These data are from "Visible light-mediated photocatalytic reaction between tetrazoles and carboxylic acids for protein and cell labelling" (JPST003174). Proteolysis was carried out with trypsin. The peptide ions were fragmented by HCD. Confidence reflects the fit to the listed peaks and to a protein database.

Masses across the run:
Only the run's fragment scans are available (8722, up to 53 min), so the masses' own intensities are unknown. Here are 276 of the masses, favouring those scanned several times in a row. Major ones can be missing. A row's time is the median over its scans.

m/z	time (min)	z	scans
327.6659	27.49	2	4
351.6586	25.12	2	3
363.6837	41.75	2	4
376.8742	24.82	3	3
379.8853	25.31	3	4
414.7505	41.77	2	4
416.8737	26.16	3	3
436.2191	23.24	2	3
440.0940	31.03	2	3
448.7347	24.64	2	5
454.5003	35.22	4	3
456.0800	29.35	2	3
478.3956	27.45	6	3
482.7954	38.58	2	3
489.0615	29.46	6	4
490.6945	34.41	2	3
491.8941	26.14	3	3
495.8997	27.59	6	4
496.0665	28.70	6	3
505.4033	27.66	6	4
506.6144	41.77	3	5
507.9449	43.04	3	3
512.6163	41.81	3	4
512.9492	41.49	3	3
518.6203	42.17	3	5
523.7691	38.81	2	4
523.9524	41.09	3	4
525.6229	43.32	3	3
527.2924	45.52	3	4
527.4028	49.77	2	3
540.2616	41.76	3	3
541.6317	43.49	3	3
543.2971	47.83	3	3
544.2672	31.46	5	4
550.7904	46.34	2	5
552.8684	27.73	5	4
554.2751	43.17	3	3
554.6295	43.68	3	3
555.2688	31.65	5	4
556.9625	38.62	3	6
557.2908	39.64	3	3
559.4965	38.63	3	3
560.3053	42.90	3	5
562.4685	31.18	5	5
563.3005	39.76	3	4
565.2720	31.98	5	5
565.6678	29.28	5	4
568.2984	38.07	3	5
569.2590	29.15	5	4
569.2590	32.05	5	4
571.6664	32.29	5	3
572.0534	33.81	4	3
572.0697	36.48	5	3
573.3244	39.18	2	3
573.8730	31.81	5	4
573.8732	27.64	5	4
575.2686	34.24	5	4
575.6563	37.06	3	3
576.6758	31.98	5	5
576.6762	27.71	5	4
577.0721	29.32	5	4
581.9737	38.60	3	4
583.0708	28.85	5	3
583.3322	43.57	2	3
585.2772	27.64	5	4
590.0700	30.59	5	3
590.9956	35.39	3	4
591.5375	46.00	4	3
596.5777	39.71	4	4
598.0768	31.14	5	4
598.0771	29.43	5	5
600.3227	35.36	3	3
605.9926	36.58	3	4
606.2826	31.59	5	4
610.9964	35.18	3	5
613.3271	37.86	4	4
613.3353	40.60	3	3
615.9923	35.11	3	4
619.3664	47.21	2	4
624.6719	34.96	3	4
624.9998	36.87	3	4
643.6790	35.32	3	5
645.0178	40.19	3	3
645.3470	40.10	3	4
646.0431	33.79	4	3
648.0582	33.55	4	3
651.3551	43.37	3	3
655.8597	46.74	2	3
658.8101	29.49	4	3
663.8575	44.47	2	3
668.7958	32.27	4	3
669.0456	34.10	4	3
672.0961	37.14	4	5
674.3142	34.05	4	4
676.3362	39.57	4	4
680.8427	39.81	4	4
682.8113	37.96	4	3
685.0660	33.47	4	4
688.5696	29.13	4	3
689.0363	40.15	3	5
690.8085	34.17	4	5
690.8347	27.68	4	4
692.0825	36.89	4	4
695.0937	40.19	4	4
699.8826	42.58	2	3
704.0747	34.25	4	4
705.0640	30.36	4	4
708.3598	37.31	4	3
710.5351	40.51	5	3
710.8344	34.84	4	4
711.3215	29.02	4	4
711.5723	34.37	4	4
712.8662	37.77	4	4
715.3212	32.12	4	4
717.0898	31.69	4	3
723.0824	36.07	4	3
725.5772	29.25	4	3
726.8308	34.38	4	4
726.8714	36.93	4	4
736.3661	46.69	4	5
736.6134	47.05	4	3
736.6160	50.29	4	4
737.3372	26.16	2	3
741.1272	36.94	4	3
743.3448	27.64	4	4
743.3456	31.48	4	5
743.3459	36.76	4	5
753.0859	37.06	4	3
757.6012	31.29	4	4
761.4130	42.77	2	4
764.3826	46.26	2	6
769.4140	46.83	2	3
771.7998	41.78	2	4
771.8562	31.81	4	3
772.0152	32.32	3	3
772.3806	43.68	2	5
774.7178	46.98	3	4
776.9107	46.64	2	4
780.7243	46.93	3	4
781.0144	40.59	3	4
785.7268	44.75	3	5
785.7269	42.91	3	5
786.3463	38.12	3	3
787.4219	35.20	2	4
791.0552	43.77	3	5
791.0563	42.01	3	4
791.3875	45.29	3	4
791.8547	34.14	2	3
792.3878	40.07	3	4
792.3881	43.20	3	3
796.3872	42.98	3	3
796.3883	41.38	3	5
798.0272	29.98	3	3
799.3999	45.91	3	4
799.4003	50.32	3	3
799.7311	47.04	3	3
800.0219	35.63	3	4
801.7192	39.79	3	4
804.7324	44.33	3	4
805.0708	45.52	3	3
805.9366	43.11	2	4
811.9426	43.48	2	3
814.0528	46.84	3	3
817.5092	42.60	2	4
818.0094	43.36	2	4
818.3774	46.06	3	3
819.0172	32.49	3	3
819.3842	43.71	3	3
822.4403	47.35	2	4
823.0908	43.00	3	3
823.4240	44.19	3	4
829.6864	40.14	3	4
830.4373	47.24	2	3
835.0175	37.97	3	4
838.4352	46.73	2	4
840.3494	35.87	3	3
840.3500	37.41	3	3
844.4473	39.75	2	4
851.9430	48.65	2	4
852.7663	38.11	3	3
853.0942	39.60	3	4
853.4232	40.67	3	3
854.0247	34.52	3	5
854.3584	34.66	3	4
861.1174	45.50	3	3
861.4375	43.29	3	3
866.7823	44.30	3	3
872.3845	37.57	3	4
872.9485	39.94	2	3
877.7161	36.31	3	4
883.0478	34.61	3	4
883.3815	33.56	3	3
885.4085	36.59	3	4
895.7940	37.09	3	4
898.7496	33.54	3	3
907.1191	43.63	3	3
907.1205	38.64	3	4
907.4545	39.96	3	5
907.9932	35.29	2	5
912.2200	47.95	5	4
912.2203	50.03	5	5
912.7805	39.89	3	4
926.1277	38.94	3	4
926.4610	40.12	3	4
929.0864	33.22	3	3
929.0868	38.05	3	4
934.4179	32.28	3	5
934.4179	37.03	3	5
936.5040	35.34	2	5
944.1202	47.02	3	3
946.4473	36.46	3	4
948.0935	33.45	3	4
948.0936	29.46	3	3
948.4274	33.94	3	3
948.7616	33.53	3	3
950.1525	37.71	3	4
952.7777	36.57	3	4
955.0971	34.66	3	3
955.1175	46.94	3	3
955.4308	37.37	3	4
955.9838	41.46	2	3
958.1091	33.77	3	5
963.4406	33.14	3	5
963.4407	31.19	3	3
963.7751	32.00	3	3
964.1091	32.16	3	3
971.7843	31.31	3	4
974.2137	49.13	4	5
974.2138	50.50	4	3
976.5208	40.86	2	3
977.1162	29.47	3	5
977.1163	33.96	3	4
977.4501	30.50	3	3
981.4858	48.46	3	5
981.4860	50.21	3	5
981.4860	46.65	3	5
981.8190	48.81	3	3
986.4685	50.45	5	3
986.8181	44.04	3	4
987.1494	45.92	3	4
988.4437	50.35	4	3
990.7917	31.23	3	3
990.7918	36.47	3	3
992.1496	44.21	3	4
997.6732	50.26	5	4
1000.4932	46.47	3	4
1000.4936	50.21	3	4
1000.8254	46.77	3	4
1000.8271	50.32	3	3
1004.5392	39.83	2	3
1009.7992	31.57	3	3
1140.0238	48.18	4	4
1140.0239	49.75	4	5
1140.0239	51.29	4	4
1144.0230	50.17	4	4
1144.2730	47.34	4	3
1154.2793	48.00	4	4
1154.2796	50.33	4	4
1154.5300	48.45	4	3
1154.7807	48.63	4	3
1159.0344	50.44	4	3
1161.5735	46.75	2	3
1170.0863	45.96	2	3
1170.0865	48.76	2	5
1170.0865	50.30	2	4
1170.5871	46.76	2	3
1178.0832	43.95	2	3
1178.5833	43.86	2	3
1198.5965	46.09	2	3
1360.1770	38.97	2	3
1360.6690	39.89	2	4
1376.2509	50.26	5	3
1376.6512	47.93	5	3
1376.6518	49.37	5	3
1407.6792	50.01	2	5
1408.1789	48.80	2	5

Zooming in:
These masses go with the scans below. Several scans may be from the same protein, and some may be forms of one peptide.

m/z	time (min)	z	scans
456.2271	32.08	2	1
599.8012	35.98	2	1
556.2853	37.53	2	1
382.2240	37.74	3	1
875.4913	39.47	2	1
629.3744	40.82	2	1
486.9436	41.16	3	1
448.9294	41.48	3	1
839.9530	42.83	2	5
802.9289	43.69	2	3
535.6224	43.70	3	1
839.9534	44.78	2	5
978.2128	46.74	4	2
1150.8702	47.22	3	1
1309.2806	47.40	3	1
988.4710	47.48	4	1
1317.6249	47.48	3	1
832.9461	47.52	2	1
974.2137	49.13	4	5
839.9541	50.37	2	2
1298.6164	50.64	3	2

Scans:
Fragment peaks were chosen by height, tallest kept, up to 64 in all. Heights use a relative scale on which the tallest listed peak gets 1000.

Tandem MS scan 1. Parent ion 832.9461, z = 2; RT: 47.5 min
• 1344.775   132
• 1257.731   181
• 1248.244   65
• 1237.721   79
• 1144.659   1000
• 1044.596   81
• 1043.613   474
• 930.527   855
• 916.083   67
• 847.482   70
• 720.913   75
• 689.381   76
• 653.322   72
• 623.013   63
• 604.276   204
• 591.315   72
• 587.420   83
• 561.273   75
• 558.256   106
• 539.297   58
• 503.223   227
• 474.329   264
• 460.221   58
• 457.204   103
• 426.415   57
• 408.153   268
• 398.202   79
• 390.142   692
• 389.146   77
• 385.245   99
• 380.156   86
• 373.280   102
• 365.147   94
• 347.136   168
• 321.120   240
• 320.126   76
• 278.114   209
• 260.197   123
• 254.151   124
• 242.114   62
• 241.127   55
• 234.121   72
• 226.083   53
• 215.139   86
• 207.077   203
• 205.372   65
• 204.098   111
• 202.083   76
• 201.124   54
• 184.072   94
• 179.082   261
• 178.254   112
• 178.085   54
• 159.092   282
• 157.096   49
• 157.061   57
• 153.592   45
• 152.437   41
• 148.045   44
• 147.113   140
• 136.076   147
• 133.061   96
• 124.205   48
Ion assignments: 147.113 -> y1 +K | 260.197 -> y2 +L | 373.280 -> y3 +L | 474.329 -> y4 +T | 587.420 -> y5 +I | 930.527 -> y8 +NND | 1043.613 -> y9 +I | 1144.659 -> y10 +T | 1257.731 -> y11 +L | 1344.775 -> y12 +S | 207.077 -> b1 +(carb)-Y | 321.120 -> b2 +N | 408.153 -> b3 +S | 720.913 -> y13-H2O^2+ | 390.142 -> b3-H2O | 503.223 -> b4-H2O | 604.276 -> b5-H2O | 179.082 -> a1 | 380.156 -> a3 | 184.072 -> int(NS-H2O) | 201.124 -> int(SL) | 202.083 -> int(NS) | 215.139 -> int(LT) | 457.204 -> int(INND) | 136.076 -> imm Y
Interpretation: (carb)-YNSLTINNDITLLK (prob. 90%)
Source protein: Chymotrypsinogen A (P00766, Bos taurus)

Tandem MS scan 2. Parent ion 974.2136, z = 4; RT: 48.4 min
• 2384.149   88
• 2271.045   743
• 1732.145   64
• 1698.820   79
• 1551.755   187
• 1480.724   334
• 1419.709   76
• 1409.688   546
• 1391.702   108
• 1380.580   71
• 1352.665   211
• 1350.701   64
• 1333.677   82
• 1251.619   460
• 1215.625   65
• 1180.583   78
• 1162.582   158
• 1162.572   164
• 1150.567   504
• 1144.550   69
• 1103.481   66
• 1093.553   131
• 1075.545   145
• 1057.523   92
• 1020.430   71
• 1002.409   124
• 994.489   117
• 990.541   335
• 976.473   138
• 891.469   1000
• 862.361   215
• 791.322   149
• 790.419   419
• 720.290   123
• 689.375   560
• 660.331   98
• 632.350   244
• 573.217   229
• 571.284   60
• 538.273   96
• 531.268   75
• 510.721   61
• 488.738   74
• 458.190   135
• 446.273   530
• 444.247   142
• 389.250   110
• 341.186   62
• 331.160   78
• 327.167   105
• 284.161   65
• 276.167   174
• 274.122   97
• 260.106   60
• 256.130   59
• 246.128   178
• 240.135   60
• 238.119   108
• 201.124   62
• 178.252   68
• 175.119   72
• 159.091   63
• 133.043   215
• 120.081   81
Ion assignments: 175.119 -> y1 +R | 276.167 -> y2 +T | 389.250 -> y3 +L | 446.273 -> y4 +G | 632.350 -> y5 +W | 689.375 -> y6 +G | 790.419 -> y7 +T | 891.469 -> y8 +T | 990.541 -> y9 +V | 1150.567 -> y10 +C(cam) | 1352.665 -> y12 +TT | 1409.688 -> y13 +G | 1480.724 -> y14 +A | 1551.755 -> y15 +A | 1698.820 -> y16 +F | 2271.045 -> y22 | 2384.149 -> y23 +L | 201.124 -> b2 +LS | 444.247 -> b5 +TAA | 531.268 -> b6 +S | 994.489 -> b10 | 1093.553 -> b11 +V | 1180.583 -> b12 +S | 1251.619 -> b13 +A | 1350.701 -> b14 +V | 284.161 -> b3-H2O | 660.331 -> b7-H2O | 976.473 -> b10-H2O | 1075.545 -> b11-H2O | 1162.572 -> b12-H2O | 1333.677 -> b14-NH3 | 238.119 -> int(PSA-H2O) | 246.128 -> int(C(cam)L-CO) | 256.130 -> int(PSA) | 260.106 -> int(VC(cam)) | 274.122 -> int(C(cam)L) | 331.160 -> int(STAA) | 458.190 -> int(PSASD) | 573.217 -> int(PSASDD) | 120.081 -> imm F | 133.043 -> imm C(cam) | 159.091 -> imm W
Interpretation: LSTAASFSQTVSAVC(cam)LPSASDDFAAGTTC(cam)VTTGWGLTR (prob. 99%)
Source protein: Chymotrypsinogen A (P00766, Bos taurus)

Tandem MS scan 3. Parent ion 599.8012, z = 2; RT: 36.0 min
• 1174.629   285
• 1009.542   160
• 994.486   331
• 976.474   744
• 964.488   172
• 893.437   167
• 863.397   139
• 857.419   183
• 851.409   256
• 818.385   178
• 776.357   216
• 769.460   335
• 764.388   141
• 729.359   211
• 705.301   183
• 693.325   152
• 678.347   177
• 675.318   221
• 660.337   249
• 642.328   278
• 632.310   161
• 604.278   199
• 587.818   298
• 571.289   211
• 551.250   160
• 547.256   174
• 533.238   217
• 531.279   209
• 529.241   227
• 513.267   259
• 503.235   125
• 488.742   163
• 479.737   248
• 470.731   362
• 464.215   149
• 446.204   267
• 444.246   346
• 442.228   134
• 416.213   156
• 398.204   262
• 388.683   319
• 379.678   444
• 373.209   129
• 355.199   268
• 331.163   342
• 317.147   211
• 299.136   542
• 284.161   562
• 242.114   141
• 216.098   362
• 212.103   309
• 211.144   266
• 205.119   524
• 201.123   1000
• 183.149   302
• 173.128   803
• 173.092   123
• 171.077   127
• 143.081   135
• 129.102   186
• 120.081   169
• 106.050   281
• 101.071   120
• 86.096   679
Against scan 2, this peptide measures about 2695.24 Da lighter. The peaks in common include scan 2's b2, b5, b6 and b10.
Ion assignments: 106.050 -> y1 +S | 205.119 -> y2 +V | 201.123 -> b2 +LS | 373.209 -> b4 +TA | 444.246 -> b5 +A | 531.279 -> b6 +S | 678.347 -> b7 +F | 893.437 -> b9 +SQ | 994.486 -> b10 +T | 416.213 -> y4-H2O | 284.161 -> b3-H2O | 355.199 -> b4-H2O | 513.267 -> b6-H2O | 660.337 -> b7-H2O | 976.474 -> b10-H2O | 173.128 -> a2 | 143.081 -> int(AA) | 173.092 -> int(TA) | 216.098 -> int(SQ) | 299.136 -> int(SQT-H2O) | 317.147 -> int(SQT) | 331.163 -> int(STAA) | 464.215 -> int(FSQT) | 86.096 -> imm L/I | 101.071 -> imm Q | 120.081 -> imm F
Interpretation: LSTAASFSQTVS (prob. 99%)
Source protein: Chymotrypsinogen A (P00766, Bos taurus)

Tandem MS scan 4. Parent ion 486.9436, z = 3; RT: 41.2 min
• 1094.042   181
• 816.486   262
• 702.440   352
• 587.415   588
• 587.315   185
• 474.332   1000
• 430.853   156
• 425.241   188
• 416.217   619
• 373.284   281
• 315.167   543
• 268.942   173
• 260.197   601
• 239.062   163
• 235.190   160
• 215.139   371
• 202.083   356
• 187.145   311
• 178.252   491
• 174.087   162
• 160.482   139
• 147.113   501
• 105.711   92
Against scan 1, this peptide measures about 206.07 Da lighter. The peaks in common include that scan's y1, y2, y3, y4 and y5. Shifted by that mass: scan 1's b3 to 202.083 (b2 here).
Ion assignments: 147.113 -> y1 +K | 260.197 -> y2 +L | 373.284 -> y3 +L | 187.145 -> y3^2+ | 474.332 -> y4 +T | 587.415 -> y5 +I | 702.440 -> y6 +D | 816.486 -> y7 +N | 202.083 -> b2 +NS | 315.167 -> b3 +L | 416.217 -> b4 +T | 174.087 -> a2 | 215.139 -> int(LT)
Interpretation: NSLTINNDITLLK (prob. 99%)
Source protein: Chymotrypsinogen A (P00766, Bos taurus)

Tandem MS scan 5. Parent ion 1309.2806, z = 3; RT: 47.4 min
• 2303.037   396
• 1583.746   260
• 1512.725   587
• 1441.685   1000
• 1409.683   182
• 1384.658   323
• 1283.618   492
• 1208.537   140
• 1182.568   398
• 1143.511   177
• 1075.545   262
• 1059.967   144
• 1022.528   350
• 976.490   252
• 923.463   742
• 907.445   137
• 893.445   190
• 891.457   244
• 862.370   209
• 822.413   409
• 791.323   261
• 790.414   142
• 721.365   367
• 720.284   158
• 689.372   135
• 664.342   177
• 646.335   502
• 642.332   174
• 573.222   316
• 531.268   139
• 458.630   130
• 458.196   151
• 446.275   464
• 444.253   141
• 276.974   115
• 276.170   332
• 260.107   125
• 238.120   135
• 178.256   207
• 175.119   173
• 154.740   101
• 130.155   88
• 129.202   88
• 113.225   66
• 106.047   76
Against scan 2, the neutral mass is about 31.99 Da heavier. Recurring here: scan 2's b5, b6, y1, y2 and y4. Shifted by that mass: scan 2's y5 to 664.342, y6 to 721.365, y7 to 822.413, y8 to 923.463, y9 to 1022.528.
Ion assignments: 175.119 -> y1 +R | 276.170 -> y2 +T | 446.275 -> y4 +GL | 664.342 -> y5 +W(diox) | 721.365 -> y6 +G | 822.413 -> y7 +T | 923.463 -> y8 +T | 1022.528 -> y9 +V | 1182.568 -> y10 +C(cam) | 1283.618 -> y11 +T | 1384.658 -> y12 +T | 1441.685 -> y13 +G | 1512.725 -> y14 +A | 1583.746 -> y15 +A | 1059.967 -> y20^2+ | 2303.037 -> y22 +PS | 1208.537 -> y23^2+ +L | 444.253 -> b5 | 531.268 -> b6 +S | 893.445 -> b9 +FSQ | 646.335 -> y5-H2O | 1143.511 -> y22-NH3^2+ | 976.490 -> b10-H2O | 1075.545 -> b11-H2O | 260.107 -> int(VC(cam)) | 573.222 -> int(PSASDD)
Interpretation: LSTAASFSQTVSAVC(cam)LPSASDDFAAGTTC(cam)VTTGW(diox)GLTR (prob. 90%)
Source protein: Chymotrypsinogen A (P00766, Bos taurus)

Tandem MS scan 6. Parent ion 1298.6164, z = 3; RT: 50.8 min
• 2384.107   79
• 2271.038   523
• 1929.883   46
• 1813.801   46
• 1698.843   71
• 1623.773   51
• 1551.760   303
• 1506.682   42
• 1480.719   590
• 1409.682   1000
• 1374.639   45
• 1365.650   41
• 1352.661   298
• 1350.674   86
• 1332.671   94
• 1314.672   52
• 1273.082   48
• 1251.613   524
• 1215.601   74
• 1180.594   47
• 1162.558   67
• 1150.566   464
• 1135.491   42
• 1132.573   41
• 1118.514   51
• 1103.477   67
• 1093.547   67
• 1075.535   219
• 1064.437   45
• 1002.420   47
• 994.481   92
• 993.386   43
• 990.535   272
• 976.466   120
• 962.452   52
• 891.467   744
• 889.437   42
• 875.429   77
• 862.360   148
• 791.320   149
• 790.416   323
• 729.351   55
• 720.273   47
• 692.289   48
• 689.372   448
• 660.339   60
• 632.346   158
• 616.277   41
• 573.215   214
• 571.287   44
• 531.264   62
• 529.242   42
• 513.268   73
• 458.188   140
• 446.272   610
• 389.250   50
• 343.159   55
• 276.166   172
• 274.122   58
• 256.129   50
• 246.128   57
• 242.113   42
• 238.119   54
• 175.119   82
Same neutral mass as scan 2, in a different charge state, but 2 min later. Shared peaks include that scan's y10, y12, y13, y14, y15, y16, y22 and y23.
Ion assignments: 175.119 -> y1 +R | 276.166 -> y2 +T | 389.250 -> y3 +L | 446.272 -> y4 +G | 632.346 -> y5 +W | 689.372 -> y6 +G | 790.416 -> y7 +T | 891.467 -> y8 +T | 990.535 -> y9 +V | 1150.566 -> y10 +C(cam) | 1352.661 -> y12 +TT | 1409.682 -> y13 +G | 1480.719 -> y14 +A | 1551.760 -> y15 +A | 1698.843 -> y16 +F | 2271.038 -> y22 | 2384.107 -> y23 +L | 994.481 -> b10 | 1093.547 -> b11 +V | 1180.594 -> b12 +S | 1251.613 -> b13 +A | 1350.674 -> b14 +V | 513.268 -> b6-H2O | 660.339 -> b7-H2O | 875.429 -> b9-H2O | 976.466 -> b10-H2O | 1075.535 -> b11-H2O | 1162.558 -> b12-H2O | 1332.671 -> b14-H2O | 238.119 -> int(PSA-H2O) | 246.128 -> int(C(cam)L-CO) | 256.129 -> int(PSA) | 274.122 -> int(C(cam)L) | 343.159 -> int(PSAS) | 458.188 -> int(PSASD) | 573.215 -> int(PSASDD)
Interpretation: LSTAASFSQTVSAVC(cam)LPSASDDFAAGTTC(cam)VTTGWGLTR (prob. 99%)
Source protein: Chymotrypsinogen A (P00766, Bos taurus)

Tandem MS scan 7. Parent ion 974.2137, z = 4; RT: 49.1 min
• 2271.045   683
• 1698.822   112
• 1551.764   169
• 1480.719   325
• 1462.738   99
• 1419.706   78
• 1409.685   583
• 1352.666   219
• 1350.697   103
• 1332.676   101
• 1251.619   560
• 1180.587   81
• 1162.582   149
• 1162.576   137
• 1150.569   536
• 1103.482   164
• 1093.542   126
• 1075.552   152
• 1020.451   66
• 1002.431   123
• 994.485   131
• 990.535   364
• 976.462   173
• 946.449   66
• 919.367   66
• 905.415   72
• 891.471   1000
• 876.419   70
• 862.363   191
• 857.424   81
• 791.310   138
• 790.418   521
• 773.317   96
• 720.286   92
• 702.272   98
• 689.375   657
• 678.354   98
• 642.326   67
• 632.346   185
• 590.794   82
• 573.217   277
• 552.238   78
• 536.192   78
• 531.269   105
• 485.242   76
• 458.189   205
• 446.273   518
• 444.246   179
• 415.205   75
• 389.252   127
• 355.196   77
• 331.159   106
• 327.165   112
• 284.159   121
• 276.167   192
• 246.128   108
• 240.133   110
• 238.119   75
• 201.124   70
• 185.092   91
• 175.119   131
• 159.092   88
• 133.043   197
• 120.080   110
Same precursor as scan 2. Shared peaks include that scan's y9, y10, y12, y13, y14, y15, y16 and y22.
Ion assignments: 175.119 -> y1 +R | 276.167 -> y2 +T | 389.252 -> y3 +L | 446.273 -> y4 +G | 632.346 -> y5 +W | 689.375 -> y6 +G | 790.418 -> y7 +T | 891.471 -> y8 +T | 990.535 -> y9 +V | 1150.569 -> y10 +C(cam) | 1352.666 -> y12 +TT | 1409.685 -> y13 +G | 1480.719 -> y14 +A | 1551.764 -> y15 +A | 1698.822 -> y16 +F | 2271.045 -> y22 | 201.124 -> b2 +LS | 444.246 -> b5 +TAA | 678.354 -> b7 +SF | 994.485 -> b10 +SQT | 1093.542 -> b11 +V | 1180.587 -> b12 +S | 1251.619 -> b13 +A | 1350.697 -> b14 +V | 284.159 -> b3-H2O | 355.196 -> b4-H2O | 876.419 -> b9-NH3 | 976.462 -> b10-H2O | 1075.552 -> b11-H2O | 1162.576 -> b12-H2O | 1332.676 -> b14-H2O | 185.092 -> int(PS) | 331.159 -> int(STAA) | 458.189 -> int(PSASD) | 573.217 -> int(PSASDD) | 120.080 -> imm F | 133.043 -> imm C(cam) | 159.092 -> imm W
Interpretation: LSTAASFSQTVSAVC(cam)LPSASDDFAAGTTC(cam)VTTGWGLTR (prob. 99%)
Source protein: Chymotrypsinogen A (P00766, Bos taurus)

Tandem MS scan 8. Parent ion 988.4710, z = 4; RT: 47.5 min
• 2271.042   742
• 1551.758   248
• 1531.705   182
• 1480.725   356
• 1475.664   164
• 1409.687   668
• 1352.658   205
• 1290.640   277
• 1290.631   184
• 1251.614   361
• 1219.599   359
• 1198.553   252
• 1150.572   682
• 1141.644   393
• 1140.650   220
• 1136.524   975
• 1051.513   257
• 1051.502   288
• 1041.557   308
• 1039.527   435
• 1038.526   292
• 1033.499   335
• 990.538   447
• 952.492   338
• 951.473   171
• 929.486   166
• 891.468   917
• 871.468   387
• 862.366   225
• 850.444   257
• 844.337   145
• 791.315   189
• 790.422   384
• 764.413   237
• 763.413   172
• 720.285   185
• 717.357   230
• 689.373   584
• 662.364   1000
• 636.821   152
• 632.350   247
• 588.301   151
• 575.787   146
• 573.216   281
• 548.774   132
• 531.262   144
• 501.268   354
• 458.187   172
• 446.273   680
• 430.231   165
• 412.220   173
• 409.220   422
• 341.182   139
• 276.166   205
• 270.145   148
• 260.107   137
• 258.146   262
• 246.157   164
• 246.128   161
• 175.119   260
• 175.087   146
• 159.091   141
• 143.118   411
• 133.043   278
Against scan 6, this peptide measures about 57.03 Da heavier. Recurring here: scan 6's y7, y8, y9, y12, y13, y14, y15 and y22. Shifted by that mass: that scan's b10 to 1051.502, b11 to 1150.572.
Ion assignments: 175.119 -> y1 +R | 276.166 -> y2 +T | 446.273 -> y4 +GL | 632.350 -> y5 +W | 689.373 -> y6 +G | 790.422 -> y7 +T | 891.468 -> y8 +T | 990.538 -> y9 +V | 575.787 -> y10^2+ +C(cam) | 1251.614 -> y11 +T | 1352.658 -> y12 +T | 1409.687 -> y13 +G | 1480.725 -> y14 +A | 1551.758 -> y15 +A | 2271.042 -> y22 | 258.146 -> b2 +(cam)-LS | 430.231 -> b4 +TA | 501.268 -> b5 +A | 588.301 -> b6 +S | 1051.502 -> b10 | 1150.572 -> b11 +V | 341.182 -> b3-H2O | 412.220 -> b4-H2O | 717.357 -> b7-H2O | 1033.499 -> b10-H2O | 1219.599 -> b12-H2O | 1290.631 -> b13-H2O | 143.118 -> a1 | 260.107 -> int(VC(cam)) | 458.187 -> int(PSASD) | 573.216 -> int(PSASDD) | 133.043 -> imm C(cam) | 159.091 -> imm W
Interpretation: (cam)-LSTAASFSQTVSAVC(cam)LPSASDDFAAGTTC(cam)VTTGWGLTR (prob. 60%)
Source protein: Chymotrypsinogen A (P00766, Bos taurus), if the peptide is right

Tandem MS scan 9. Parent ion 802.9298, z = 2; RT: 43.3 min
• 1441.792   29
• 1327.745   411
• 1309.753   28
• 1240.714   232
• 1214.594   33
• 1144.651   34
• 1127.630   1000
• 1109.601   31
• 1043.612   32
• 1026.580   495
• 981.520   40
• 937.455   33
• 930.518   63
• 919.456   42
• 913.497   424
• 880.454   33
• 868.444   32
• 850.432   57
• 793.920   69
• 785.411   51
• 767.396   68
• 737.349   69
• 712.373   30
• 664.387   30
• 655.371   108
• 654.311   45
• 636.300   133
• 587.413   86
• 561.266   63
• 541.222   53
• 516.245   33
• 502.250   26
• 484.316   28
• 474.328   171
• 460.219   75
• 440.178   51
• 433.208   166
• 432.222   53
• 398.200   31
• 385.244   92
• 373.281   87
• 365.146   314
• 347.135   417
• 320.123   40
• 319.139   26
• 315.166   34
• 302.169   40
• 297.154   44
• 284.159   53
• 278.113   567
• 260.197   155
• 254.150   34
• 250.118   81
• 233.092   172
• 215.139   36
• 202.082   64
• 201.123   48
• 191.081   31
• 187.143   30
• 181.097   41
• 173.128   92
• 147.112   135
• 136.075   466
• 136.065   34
Ion assignments: no assignments
Interpretation: none found

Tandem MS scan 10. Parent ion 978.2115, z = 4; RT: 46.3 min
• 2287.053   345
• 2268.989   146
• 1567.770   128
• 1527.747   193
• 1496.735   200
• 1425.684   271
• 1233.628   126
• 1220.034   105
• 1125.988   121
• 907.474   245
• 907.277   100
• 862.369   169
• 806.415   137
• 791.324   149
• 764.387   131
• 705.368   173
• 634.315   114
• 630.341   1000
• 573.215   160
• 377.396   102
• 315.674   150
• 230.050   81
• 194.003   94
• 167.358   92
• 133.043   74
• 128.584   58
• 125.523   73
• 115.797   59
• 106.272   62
Ion assignments: 705.368 -> y6 | 806.415 -> y7 +T | 907.474 -> y8 +T | 634.315 -> y11^2+ +TC(cam)V | 1425.684 -> y13 +GT | 1496.735 -> y14 +A | 1567.770 -> y15 +A | 2287.053 -> y22 | 630.341 -> y5-H2O | 315.674 -> y5-H2O^2+ | 1233.628 -> b13-H2O | 133.043 -> imm C(cam)
Interpretation: LSTAASFSQTVSAVC(cam)LPSASDDFAAGTTC(cam)VTTGW(ox)GLTR (prob. 35%)
Source protein: Chymotrypsinogen A (P00766, Bos taurus), if the peptide is right

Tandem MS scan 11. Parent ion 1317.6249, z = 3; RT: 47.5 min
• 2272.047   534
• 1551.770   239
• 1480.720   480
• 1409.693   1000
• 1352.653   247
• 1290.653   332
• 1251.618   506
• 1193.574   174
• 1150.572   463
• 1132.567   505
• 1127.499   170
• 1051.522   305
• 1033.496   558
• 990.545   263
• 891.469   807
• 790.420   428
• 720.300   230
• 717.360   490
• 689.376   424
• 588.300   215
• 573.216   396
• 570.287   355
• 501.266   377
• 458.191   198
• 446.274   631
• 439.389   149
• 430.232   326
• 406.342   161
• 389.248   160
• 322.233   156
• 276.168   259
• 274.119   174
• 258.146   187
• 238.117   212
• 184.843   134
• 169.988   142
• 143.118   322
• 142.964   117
Ion assignments: 276.168 -> y2 +TR | 389.248 -> y3 +L | 446.274 -> y4 +G | 689.376 -> y6 +GW | 790.420 -> y7 +T | 891.469 -> y8 +T | 990.545 -> y9 +V | 1251.618 -> y11 +TC(cam) | 1352.653 -> y12 +T | 1409.693 -> y13 +G | 1480.720 -> y14 +A | 1551.770 -> y15 +A | 258.146 -> b2 +(cam)-LS | 430.232 -> b4 +TA | 501.266 -> b5 +A | 588.300 -> b6 +S | 1051.522 -> b10 | 1150.572 -> b11 +V | 1127.499 -> y22-NH3^2+ | 570.287 -> b6-H2O | 717.360 -> b7-H2O | 1033.496 -> b10-H2O | 1132.567 -> b11-H2O | 1290.653 -> b13-H2O | 143.118 -> a1 | 458.191 -> int(PSASD) | 573.216 -> int(PSASDD)
Interpretation: (cam)-LSTAASFSQTVSAVC(cam)LPSASDDFAAGTTC(cam)VTTGWGLTR (prob. 40%)
Source protein: Chymotrypsinogen A (P00766, Bos taurus), if the peptide is right

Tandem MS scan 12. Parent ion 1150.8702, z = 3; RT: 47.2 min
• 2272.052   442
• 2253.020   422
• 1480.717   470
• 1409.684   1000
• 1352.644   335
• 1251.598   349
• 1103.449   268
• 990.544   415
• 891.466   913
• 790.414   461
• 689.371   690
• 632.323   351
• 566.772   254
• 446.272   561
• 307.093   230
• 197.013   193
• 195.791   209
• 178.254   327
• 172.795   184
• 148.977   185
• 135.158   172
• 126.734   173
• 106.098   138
Against scan 2, the neutral mass is about 443.24 Da lighter. Recurring here: that scan's y4, y6, y7, y8, y9, y12, y13 and y14.
Ion assignments: 446.272 -> y4 | 689.371 -> y6 +GW | 790.414 -> y7 +T | 891.466 -> y8 +T | 990.544 -> y9 +V | 1251.598 -> y11 +TC(cam) | 1352.644 -> y12 +T | 1409.684 -> y13 +G | 1480.717 -> y14 +A | 2253.020 -> y22-H2O
Interpretation: SFSQTVSAVC(cam)LPSASDDFAAGTTC(cam)VTTGWGLTR (prob. 90%)
Source protein: Chymotrypsinogen A (P00766, Bos taurus)

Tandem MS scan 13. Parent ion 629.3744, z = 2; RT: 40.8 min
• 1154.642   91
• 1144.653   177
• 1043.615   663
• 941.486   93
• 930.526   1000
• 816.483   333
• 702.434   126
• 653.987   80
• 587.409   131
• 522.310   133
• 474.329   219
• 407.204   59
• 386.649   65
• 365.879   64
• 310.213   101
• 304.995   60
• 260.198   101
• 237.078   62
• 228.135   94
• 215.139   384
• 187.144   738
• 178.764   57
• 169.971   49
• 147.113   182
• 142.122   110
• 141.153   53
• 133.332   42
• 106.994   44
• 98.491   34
Compared with scan 4, the neutral mass is about 201.07 Da lighter. The peaks in common include scan 4's y1, y2, y4, y5, y6 and y7. Moved by the same mass: scan 4's b4 to 215.139 (b2 here).
Ion assignments: 147.113 -> y1 +K | 260.198 -> y2 +L | 474.329 -> y4 +TL | 587.409 -> y5 +I | 702.434 -> y6 +D | 816.483 -> y7 +N | 930.526 -> y8 +N | 1043.615 -> y9 +I | 522.310 -> y9^2+ | 1144.653 -> y10 +T | 215.139 -> b2 +LT | 310.213 -> b3-H2O | 187.144 -> a2 | 228.135 -> int(IN)
Interpretation: LTINNDITLLK (prob. 99%)
Source protein: Chymotrypsinogen A (P00766, Bos taurus)

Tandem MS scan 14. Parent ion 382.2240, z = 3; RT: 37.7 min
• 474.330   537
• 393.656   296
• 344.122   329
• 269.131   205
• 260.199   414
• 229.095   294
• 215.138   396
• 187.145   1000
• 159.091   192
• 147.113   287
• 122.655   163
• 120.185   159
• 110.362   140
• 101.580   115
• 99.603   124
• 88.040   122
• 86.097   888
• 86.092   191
Compared with scan 13, the neutral mass is about 113.08 Da lighter. The peaks in common include scan 13's y1, y2 and y4.
Ion assignments: 147.113 -> y1 +K | 260.199 -> y2 +L | 187.145 -> y3^2+ +L | 474.330 -> y4 +T | 215.138 -> b2 +TI | 229.095 -> int(NN) | 344.122 -> int(NND) | 86.097 -> imm L/I | 88.040 -> imm D
Interpretation: TINNDITLLK (prob. 99%)
Source protein: Chymotrypsinogen A (P00766, Bos taurus)

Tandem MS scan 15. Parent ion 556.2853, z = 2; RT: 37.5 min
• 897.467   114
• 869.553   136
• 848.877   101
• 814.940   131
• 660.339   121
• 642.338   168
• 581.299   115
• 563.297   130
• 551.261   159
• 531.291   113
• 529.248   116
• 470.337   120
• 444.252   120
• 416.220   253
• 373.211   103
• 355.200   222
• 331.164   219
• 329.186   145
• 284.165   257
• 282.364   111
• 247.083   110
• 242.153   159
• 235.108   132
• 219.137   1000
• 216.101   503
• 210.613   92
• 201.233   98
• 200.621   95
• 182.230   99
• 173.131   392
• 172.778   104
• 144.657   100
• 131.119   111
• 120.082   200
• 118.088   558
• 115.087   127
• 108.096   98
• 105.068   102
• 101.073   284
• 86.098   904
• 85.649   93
Compared with scan 3, this peptide measures about 87.03 Da lighter. The peaks in common include that scan's b4 and b5. Moved by the same mass: that scan's y2 to 118.088 (y1 here).
Ion assignments: 118.088 -> y1 +V | 219.137 -> y2 +T | 581.299 -> y5 +FSQ | 373.211 -> b4 | 444.252 -> b5 +A | 329.186 -> y3-H2O | 416.220 -> y4-H2O | 284.165 -> b3-H2O | 355.200 -> b4-H2O | 660.339 -> b7-H2O | 173.131 -> a2 | 216.101 -> int(SQ) | 331.164 -> int(STAA) | 86.098 -> imm L/I | 101.073 -> imm Q | 120.082 -> imm F
Interpretation: LSTAASFSQTV (prob. 99%)
Source protein: Chymotrypsinogen A (P00766, Bos taurus)

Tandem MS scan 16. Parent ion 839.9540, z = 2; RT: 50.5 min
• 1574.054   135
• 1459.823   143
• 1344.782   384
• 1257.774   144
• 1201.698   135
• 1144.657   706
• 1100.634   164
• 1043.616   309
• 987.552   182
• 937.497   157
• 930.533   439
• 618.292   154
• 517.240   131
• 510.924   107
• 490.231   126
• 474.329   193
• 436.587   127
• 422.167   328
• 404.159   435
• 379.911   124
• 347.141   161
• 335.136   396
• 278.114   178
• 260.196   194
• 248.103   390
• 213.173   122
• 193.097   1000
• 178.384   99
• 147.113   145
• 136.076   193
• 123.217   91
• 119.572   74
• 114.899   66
Ion assignments: no assignments
Interpretation: unknown

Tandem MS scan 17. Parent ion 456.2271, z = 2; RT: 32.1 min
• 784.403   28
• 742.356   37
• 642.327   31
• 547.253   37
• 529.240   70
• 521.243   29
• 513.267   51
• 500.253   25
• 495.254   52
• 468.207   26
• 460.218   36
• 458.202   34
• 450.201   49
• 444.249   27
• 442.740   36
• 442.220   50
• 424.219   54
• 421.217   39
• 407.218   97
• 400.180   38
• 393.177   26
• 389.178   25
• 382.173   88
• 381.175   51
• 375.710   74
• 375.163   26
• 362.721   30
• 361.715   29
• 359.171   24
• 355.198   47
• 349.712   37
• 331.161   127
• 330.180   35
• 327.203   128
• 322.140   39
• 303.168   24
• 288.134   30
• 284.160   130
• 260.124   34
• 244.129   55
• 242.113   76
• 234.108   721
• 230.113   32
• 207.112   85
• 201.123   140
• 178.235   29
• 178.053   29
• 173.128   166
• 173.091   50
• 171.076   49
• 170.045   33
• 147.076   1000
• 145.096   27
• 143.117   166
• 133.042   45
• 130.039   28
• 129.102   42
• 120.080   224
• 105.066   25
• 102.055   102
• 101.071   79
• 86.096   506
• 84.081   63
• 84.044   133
Ion assignments: 147.076 -> y1 +Q | 234.108 -> y2 +S | 381.175 -> y3 +F | 468.207 -> y4 +S | 201.123 -> b2 +LS | 450.201 -> y4-H2O | 284.160 -> b3-H2O | 355.198 -> b4-H2O | 513.267 -> b6-H2O | 173.128 -> a2 | 145.096 -> int(TA-CO) | 173.091 -> int(TA) | 230.113 -> int(AAS) | 242.113 -> int(STA-H2O) | 244.129 -> int(TAA) | 260.124 -> int(STA) | 322.140 -> int(SFS) | 331.161 -> int(STAA) | 393.177 -> int(ASFS) | 84.044 -> imm Q-NH3 | 86.096 -> imm L/I | 101.071 -> imm Q | 120.080 -> imm F
Interpretation: LSTAASFSQ (prob. 99%)
Source protein: Chymotrypsinogen A (P00766, Bos taurus)

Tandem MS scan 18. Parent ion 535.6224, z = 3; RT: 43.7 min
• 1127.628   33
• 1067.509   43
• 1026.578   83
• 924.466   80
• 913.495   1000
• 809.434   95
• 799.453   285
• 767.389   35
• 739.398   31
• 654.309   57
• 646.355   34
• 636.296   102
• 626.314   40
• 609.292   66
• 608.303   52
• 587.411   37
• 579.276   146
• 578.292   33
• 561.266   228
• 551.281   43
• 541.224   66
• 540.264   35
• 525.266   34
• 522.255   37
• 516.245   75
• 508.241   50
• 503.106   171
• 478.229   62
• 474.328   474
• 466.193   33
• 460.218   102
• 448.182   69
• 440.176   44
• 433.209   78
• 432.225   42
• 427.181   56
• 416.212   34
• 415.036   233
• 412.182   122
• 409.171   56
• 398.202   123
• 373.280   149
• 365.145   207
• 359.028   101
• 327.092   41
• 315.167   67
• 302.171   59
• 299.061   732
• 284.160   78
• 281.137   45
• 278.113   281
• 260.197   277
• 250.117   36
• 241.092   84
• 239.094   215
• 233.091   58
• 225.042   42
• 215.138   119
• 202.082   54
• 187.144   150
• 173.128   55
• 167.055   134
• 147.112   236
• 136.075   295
Against scan 1, the neutral mass is about 60.03 Da lighter. Shared peaks include scan 1's y1, y2, y3, y4 and y5.
Ion assignments: 147.112 -> y1 +K | 260.197 -> y2 +L | 373.280 -> y3 +L | 187.144 -> y3^2+ | 474.328 -> y4 +T | 587.411 -> y5 +I | 799.453 -> y7 +N(-nh3)D | 913.495 -> y8 +N | 1026.578 -> y9 +I | 1127.628 -> y10 +T | 278.113 -> b2 +YN | 365.145 -> b3 +S | 478.229 -> b4 +L | 579.276 -> b5 +T | 460.218 -> b4-H2O | 561.266 -> b5-H2O | 250.117 -> a2 | 551.281 -> a5 | 202.082 -> int(NS) | 215.138 -> int(LT) | 284.160 -> int(SLT-H2O) | 302.171 -> int(SLT) | 315.167 -> int(NSL) | 327.092 -> int(NN(-nh3)D) | 416.212 -> int(NSLT) | 427.181 -> int(N(-nh3)DIT) | 440.176 -> int(INN(-nh3)D) | 136.075 -> imm Y
Interpretation: YNSLTINN(-nh3)DITLLK (prob. 65%) or YNSLTIN(-nh3)NDITLLK (prob. 5%)
Source protein: Chymotrypsinogen A (P00766, Bos taurus), if the peptide is right

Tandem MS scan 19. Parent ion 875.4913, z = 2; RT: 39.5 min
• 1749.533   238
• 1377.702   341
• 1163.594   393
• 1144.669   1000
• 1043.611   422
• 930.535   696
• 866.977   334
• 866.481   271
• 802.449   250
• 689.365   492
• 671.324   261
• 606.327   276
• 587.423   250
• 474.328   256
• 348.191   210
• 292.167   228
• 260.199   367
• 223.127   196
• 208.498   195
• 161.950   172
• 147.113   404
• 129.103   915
Against scan 4, this peptide measures about 291.16 Da heavier. Recurring here: that scan's y1, y2, y4 and y5. Moved by the same mass: that scan's b3 to 606.327 (b5 here).
Ion assignments: 147.113 -> y1 +K | 260.199 -> y2 +L | 474.328 -> y4 +TL | 587.423 -> y5 +I | 930.535 -> y8 +NND | 1043.611 -> y9 +I | 1144.669 -> y10 +T | 292.167 -> b2 +KY | 606.327 -> b5 +NSL | 1163.594 -> b10 | 1377.702 -> b12 +IT | 689.365 -> b12^2+ | 802.449 -> b14^2+ +LL | 129.103 -> y1-H2O | 866.481 -> p-H2O^2+ | 866.977 -> p-NH3^2+
Interpretation: KYNSLTINNDITLLK (prob. 99%)
Source protein: Chymotrypsinogen A (P00766, Bos taurus)

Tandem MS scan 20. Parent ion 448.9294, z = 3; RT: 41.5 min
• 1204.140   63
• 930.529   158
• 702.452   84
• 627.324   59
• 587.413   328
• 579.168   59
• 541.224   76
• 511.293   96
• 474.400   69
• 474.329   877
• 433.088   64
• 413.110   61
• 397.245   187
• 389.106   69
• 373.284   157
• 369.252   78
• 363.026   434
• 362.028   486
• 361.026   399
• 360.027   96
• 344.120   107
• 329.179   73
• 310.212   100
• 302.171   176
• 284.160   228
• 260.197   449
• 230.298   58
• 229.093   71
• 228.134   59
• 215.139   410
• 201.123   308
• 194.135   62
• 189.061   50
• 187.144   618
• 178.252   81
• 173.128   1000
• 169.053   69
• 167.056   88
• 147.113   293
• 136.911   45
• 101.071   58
Against scan 13, the neutral mass is about 87.03 Da heavier. Shared peaks include scan 13's y1, y2, y4, y5 and y8. Moved by the same mass: scan 13's b2 to 302.171 (b3 here).
Ion assignments: 147.113 -> y1 +K | 260.197 -> y2 +L | 373.284 -> y3 +L | 187.144 -> y3^2+ | 474.329 -> y4 +T | 587.413 -> y5 +I | 930.529 -> y8 +NND | 201.123 -> b2 +SL | 302.171 -> b3 +T | 284.160 -> b3-H2O | 397.245 -> b4-H2O | 511.293 -> b5-H2O | 173.128 -> a2 | 215.139 -> int(LT) | 228.134 -> int(IN) | 229.093 -> int(NN) | 344.120 -> int(NND)
Interpretation: SLTINNDITLLK (prob. 99%)
Source protein: Chymotrypsinogen A (P00766, Bos taurus)

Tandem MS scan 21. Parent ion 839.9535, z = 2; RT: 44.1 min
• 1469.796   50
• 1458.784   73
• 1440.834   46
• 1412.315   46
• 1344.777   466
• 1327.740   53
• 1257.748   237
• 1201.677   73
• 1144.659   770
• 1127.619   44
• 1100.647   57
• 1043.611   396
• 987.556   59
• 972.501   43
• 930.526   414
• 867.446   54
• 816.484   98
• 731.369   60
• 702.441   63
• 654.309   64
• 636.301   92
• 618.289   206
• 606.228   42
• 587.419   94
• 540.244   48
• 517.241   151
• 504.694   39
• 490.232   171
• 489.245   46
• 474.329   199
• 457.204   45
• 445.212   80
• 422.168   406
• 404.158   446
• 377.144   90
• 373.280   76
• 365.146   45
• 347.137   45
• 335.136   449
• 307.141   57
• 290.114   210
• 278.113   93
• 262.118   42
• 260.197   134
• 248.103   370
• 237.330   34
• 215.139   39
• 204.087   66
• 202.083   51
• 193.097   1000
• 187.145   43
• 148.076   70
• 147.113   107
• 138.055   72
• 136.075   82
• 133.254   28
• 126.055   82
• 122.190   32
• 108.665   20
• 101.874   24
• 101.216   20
Compared with scan 1, the neutral mass is about 14.01 Da heavier. Recurring here: that scan's y3, y4, y5, y8, y9, y10, y11 and y12. Shifted by that mass: scan 1's b2 to 335.136, b3 to 422.168.
Ion assignments: 147.113 -> y1 +K | 260.197 -> y2 +L | 373.280 -> y3 +L | 474.329 -> y4 +T | 587.419 -> y5 +I | 702.441 -> y6 +D | 816.484 -> y7 +N | 930.526 -> y8 +N | 1043.611 -> y9 +I | 1144.659 -> y10 +T | 1257.748 -> y11 +L | 1344.777 -> y12 +S | 335.136 -> b2 +(cam)-YN | 422.168 -> b3 +S | 636.301 -> b5 +LT | 1327.740 -> y12-NH3 | 404.158 -> b3-H2O | 517.241 -> b4-H2O | 618.289 -> b5-H2O | 731.369 -> b6-H2O | 193.097 -> a1 | 307.141 -> a2 | 187.145 -> int(LT-CO) | 202.083 -> int(NS) | 215.139 -> int(LT) | 457.204 -> int(INND) | 136.075 -> imm Y
Interpretation: (cam)-YNSLTINNDITLLK (prob. 70%)
Source protein: Chymotrypsinogen A (P00766, Bos taurus), if the peptide is right

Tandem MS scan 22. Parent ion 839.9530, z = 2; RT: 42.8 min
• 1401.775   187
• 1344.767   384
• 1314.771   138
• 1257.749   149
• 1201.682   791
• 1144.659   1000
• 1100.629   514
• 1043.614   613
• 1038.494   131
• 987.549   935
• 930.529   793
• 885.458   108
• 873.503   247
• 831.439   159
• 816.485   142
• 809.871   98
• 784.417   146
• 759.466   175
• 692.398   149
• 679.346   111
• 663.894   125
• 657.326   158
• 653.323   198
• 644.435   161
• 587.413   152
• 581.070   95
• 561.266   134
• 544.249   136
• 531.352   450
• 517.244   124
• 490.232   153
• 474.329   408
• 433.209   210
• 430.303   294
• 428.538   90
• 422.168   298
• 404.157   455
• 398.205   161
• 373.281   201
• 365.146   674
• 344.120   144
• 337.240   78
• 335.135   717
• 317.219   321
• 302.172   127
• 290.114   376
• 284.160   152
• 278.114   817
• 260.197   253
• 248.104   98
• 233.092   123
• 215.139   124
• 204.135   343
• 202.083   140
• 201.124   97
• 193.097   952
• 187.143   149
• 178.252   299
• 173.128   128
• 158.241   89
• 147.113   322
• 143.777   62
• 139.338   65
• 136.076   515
Relative to scan 1, the neutral mass is about 14.01 Da heavier. Shared peaks include scan 1's y3, y4, y5, y8, y9, y10, y11 and y12. Shifted by that mass: that scan's b2 to 335.135, b3 to 422.168.
Ion assignments: 147.113 -> y1 +K | 260.197 -> y2 +L | 373.281 -> y3 +L | 474.329 -> y4 +T | 587.413 -> y5 +I | 816.485 -> y7 +ND | 930.529 -> y8 +N | 1043.614 -> y9 +I | 1144.659 -> y10 +T | 1257.749 -> y11 +L | 1344.767 -> y12 +S | 335.135 -> b2 +(cam)-YN | 422.168 -> b3 +S | 404.157 -> b3-H2O | 517.244 -> b4-H2O | 193.097 -> a1 | 831.439 -> p-NH3^2+ | 173.128 -> int(SL-CO) | 187.143 -> int(LT-CO) | 201.124 -> int(SL) | 202.083 -> int(NS) | 215.139 -> int(LT) | 284.160 -> int(SLT-H2O) | 302.172 -> int(SLT) | 344.120 -> int(NND) | 136.076 -> imm Y
Interpretation: (cam)-YNSLTINNDITLLK (prob. 70%)
Source protein: Chymotrypsinogen A (P00766, Bos taurus), if the peptide is right

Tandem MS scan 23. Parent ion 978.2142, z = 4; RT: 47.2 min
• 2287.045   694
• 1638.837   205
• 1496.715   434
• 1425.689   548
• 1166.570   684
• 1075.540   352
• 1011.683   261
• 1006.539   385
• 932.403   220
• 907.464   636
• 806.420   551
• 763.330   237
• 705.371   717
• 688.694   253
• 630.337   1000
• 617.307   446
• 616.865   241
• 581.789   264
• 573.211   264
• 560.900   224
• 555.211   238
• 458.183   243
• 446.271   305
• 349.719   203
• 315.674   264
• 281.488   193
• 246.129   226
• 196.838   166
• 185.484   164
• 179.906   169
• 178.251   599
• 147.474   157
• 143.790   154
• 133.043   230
Ion assignments: 446.271 -> y4 | 705.371 -> y6 +GW(ox) | 806.420 -> y7 +T | 907.464 -> y8 +T | 1006.539 -> y9 +V | 1166.570 -> y10 +C(cam) | 1425.689 -> y13 +GTT | 1496.715 -> y14 +A | 2287.045 -> y22 | 630.337 -> y5-H2O | 315.674 -> y5-H2O^2+ | 1075.540 -> b11-H2O | 133.043 -> imm C(cam)
Interpretation: LSTAASFSQTVSAVC(cam)LPSASDDFAAGTTC(cam)VTTGW(ox)GLTR (prob. 40%)
Source protein: Chymotrypsinogen A (P00766, Bos taurus), if the peptide is right

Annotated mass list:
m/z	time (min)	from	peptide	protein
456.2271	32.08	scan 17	LSTAASFSQ	Chymotrypsinogen A (P00766)
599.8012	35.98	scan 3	LSTAASFSQTVS	Chymotrypsinogen A (P00766)
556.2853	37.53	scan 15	LSTAASFSQTV	Chymotrypsinogen A (P00766)
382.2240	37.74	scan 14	TINNDITLLK	Chymotrypsinogen A (P00766)
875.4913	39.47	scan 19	KYNSLTINNDITLLK	Chymotrypsinogen A (P00766)
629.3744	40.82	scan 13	LTINNDITLLK	Chymotrypsinogen A (P00766)
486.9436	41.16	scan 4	NSLTINNDITLLK	Chymotrypsinogen A (P00766)
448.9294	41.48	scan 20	SLTINNDITLLK	Chymotrypsinogen A (P00766)
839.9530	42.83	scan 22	(cam)-YNSLTINNDITLLK (uncertain)	Chymotrypsinogen A (P00766), if the peptide is right
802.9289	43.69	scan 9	unlabelled	-
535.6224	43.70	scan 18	YNSLTINN(-nh3)DITLLK (uncertain)	Chymotrypsinogen A (P00766), if the peptide is right
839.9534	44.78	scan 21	(cam)-YNSLTINNDITLLK (uncertain)	Chymotrypsinogen A (P00766), if the peptide is right
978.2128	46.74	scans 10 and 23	LSTAASFSQTVSAVC(cam)LPSASDDFAAGTTC(cam)VTTGW(ox)GLTR (only a guess)	Chymotrypsinogen A (P00766), if the peptide is right
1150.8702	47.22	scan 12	SFSQTVSAVC(cam)LPSASDDFAAGTTC(cam)VTTGWGLTR	Chymotrypsinogen A (P00766)
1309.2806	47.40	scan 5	LSTAASFSQTVSAVC(cam)LPSASDDFAAGTTC(cam)VTTGW(diox)GLTR	Chymotrypsinogen A (P00766)
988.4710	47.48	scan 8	(cam)-LSTAASFSQTVSAVC(cam)LPSASDDFAAGTTC(cam)VTTGWGLTR (uncertain)	Chymotrypsinogen A (P00766), if the peptide is right
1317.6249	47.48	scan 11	(cam)-LSTAASFSQTVSAVC(cam)LPSASDDFAAGTTC(cam)VTTGWGLTR (only a guess)	Chymotrypsinogen A (P00766), if the peptide is right
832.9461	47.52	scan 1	(carb)-YNSLTINNDITLLK	Chymotrypsinogen A (P00766)
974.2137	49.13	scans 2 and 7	LSTAASFSQTVSAVC(cam)LPSASDDFAAGTTC(cam)VTTGWGLTR	Chymotrypsinogen A (P00766)
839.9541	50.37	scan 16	unlabelled	-
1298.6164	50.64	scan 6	LSTAASFSQTVSAVC(cam)LPSASDDFAAGTTC(cam)VTTGWGLTR	Chymotrypsinogen A (P00766)

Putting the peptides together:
- Scans 1, 2, 3, 4, 5, 6, 7, 12, 13, 14, 15, 17, 19 and 20: 11 peptides of Chymotrypsinogen A (P00766, Bos taurus). These scans cover residues 93-145 of its 245 residues. Scans 8, 10, 11, 18, 21, 22 and 23 may belong here too.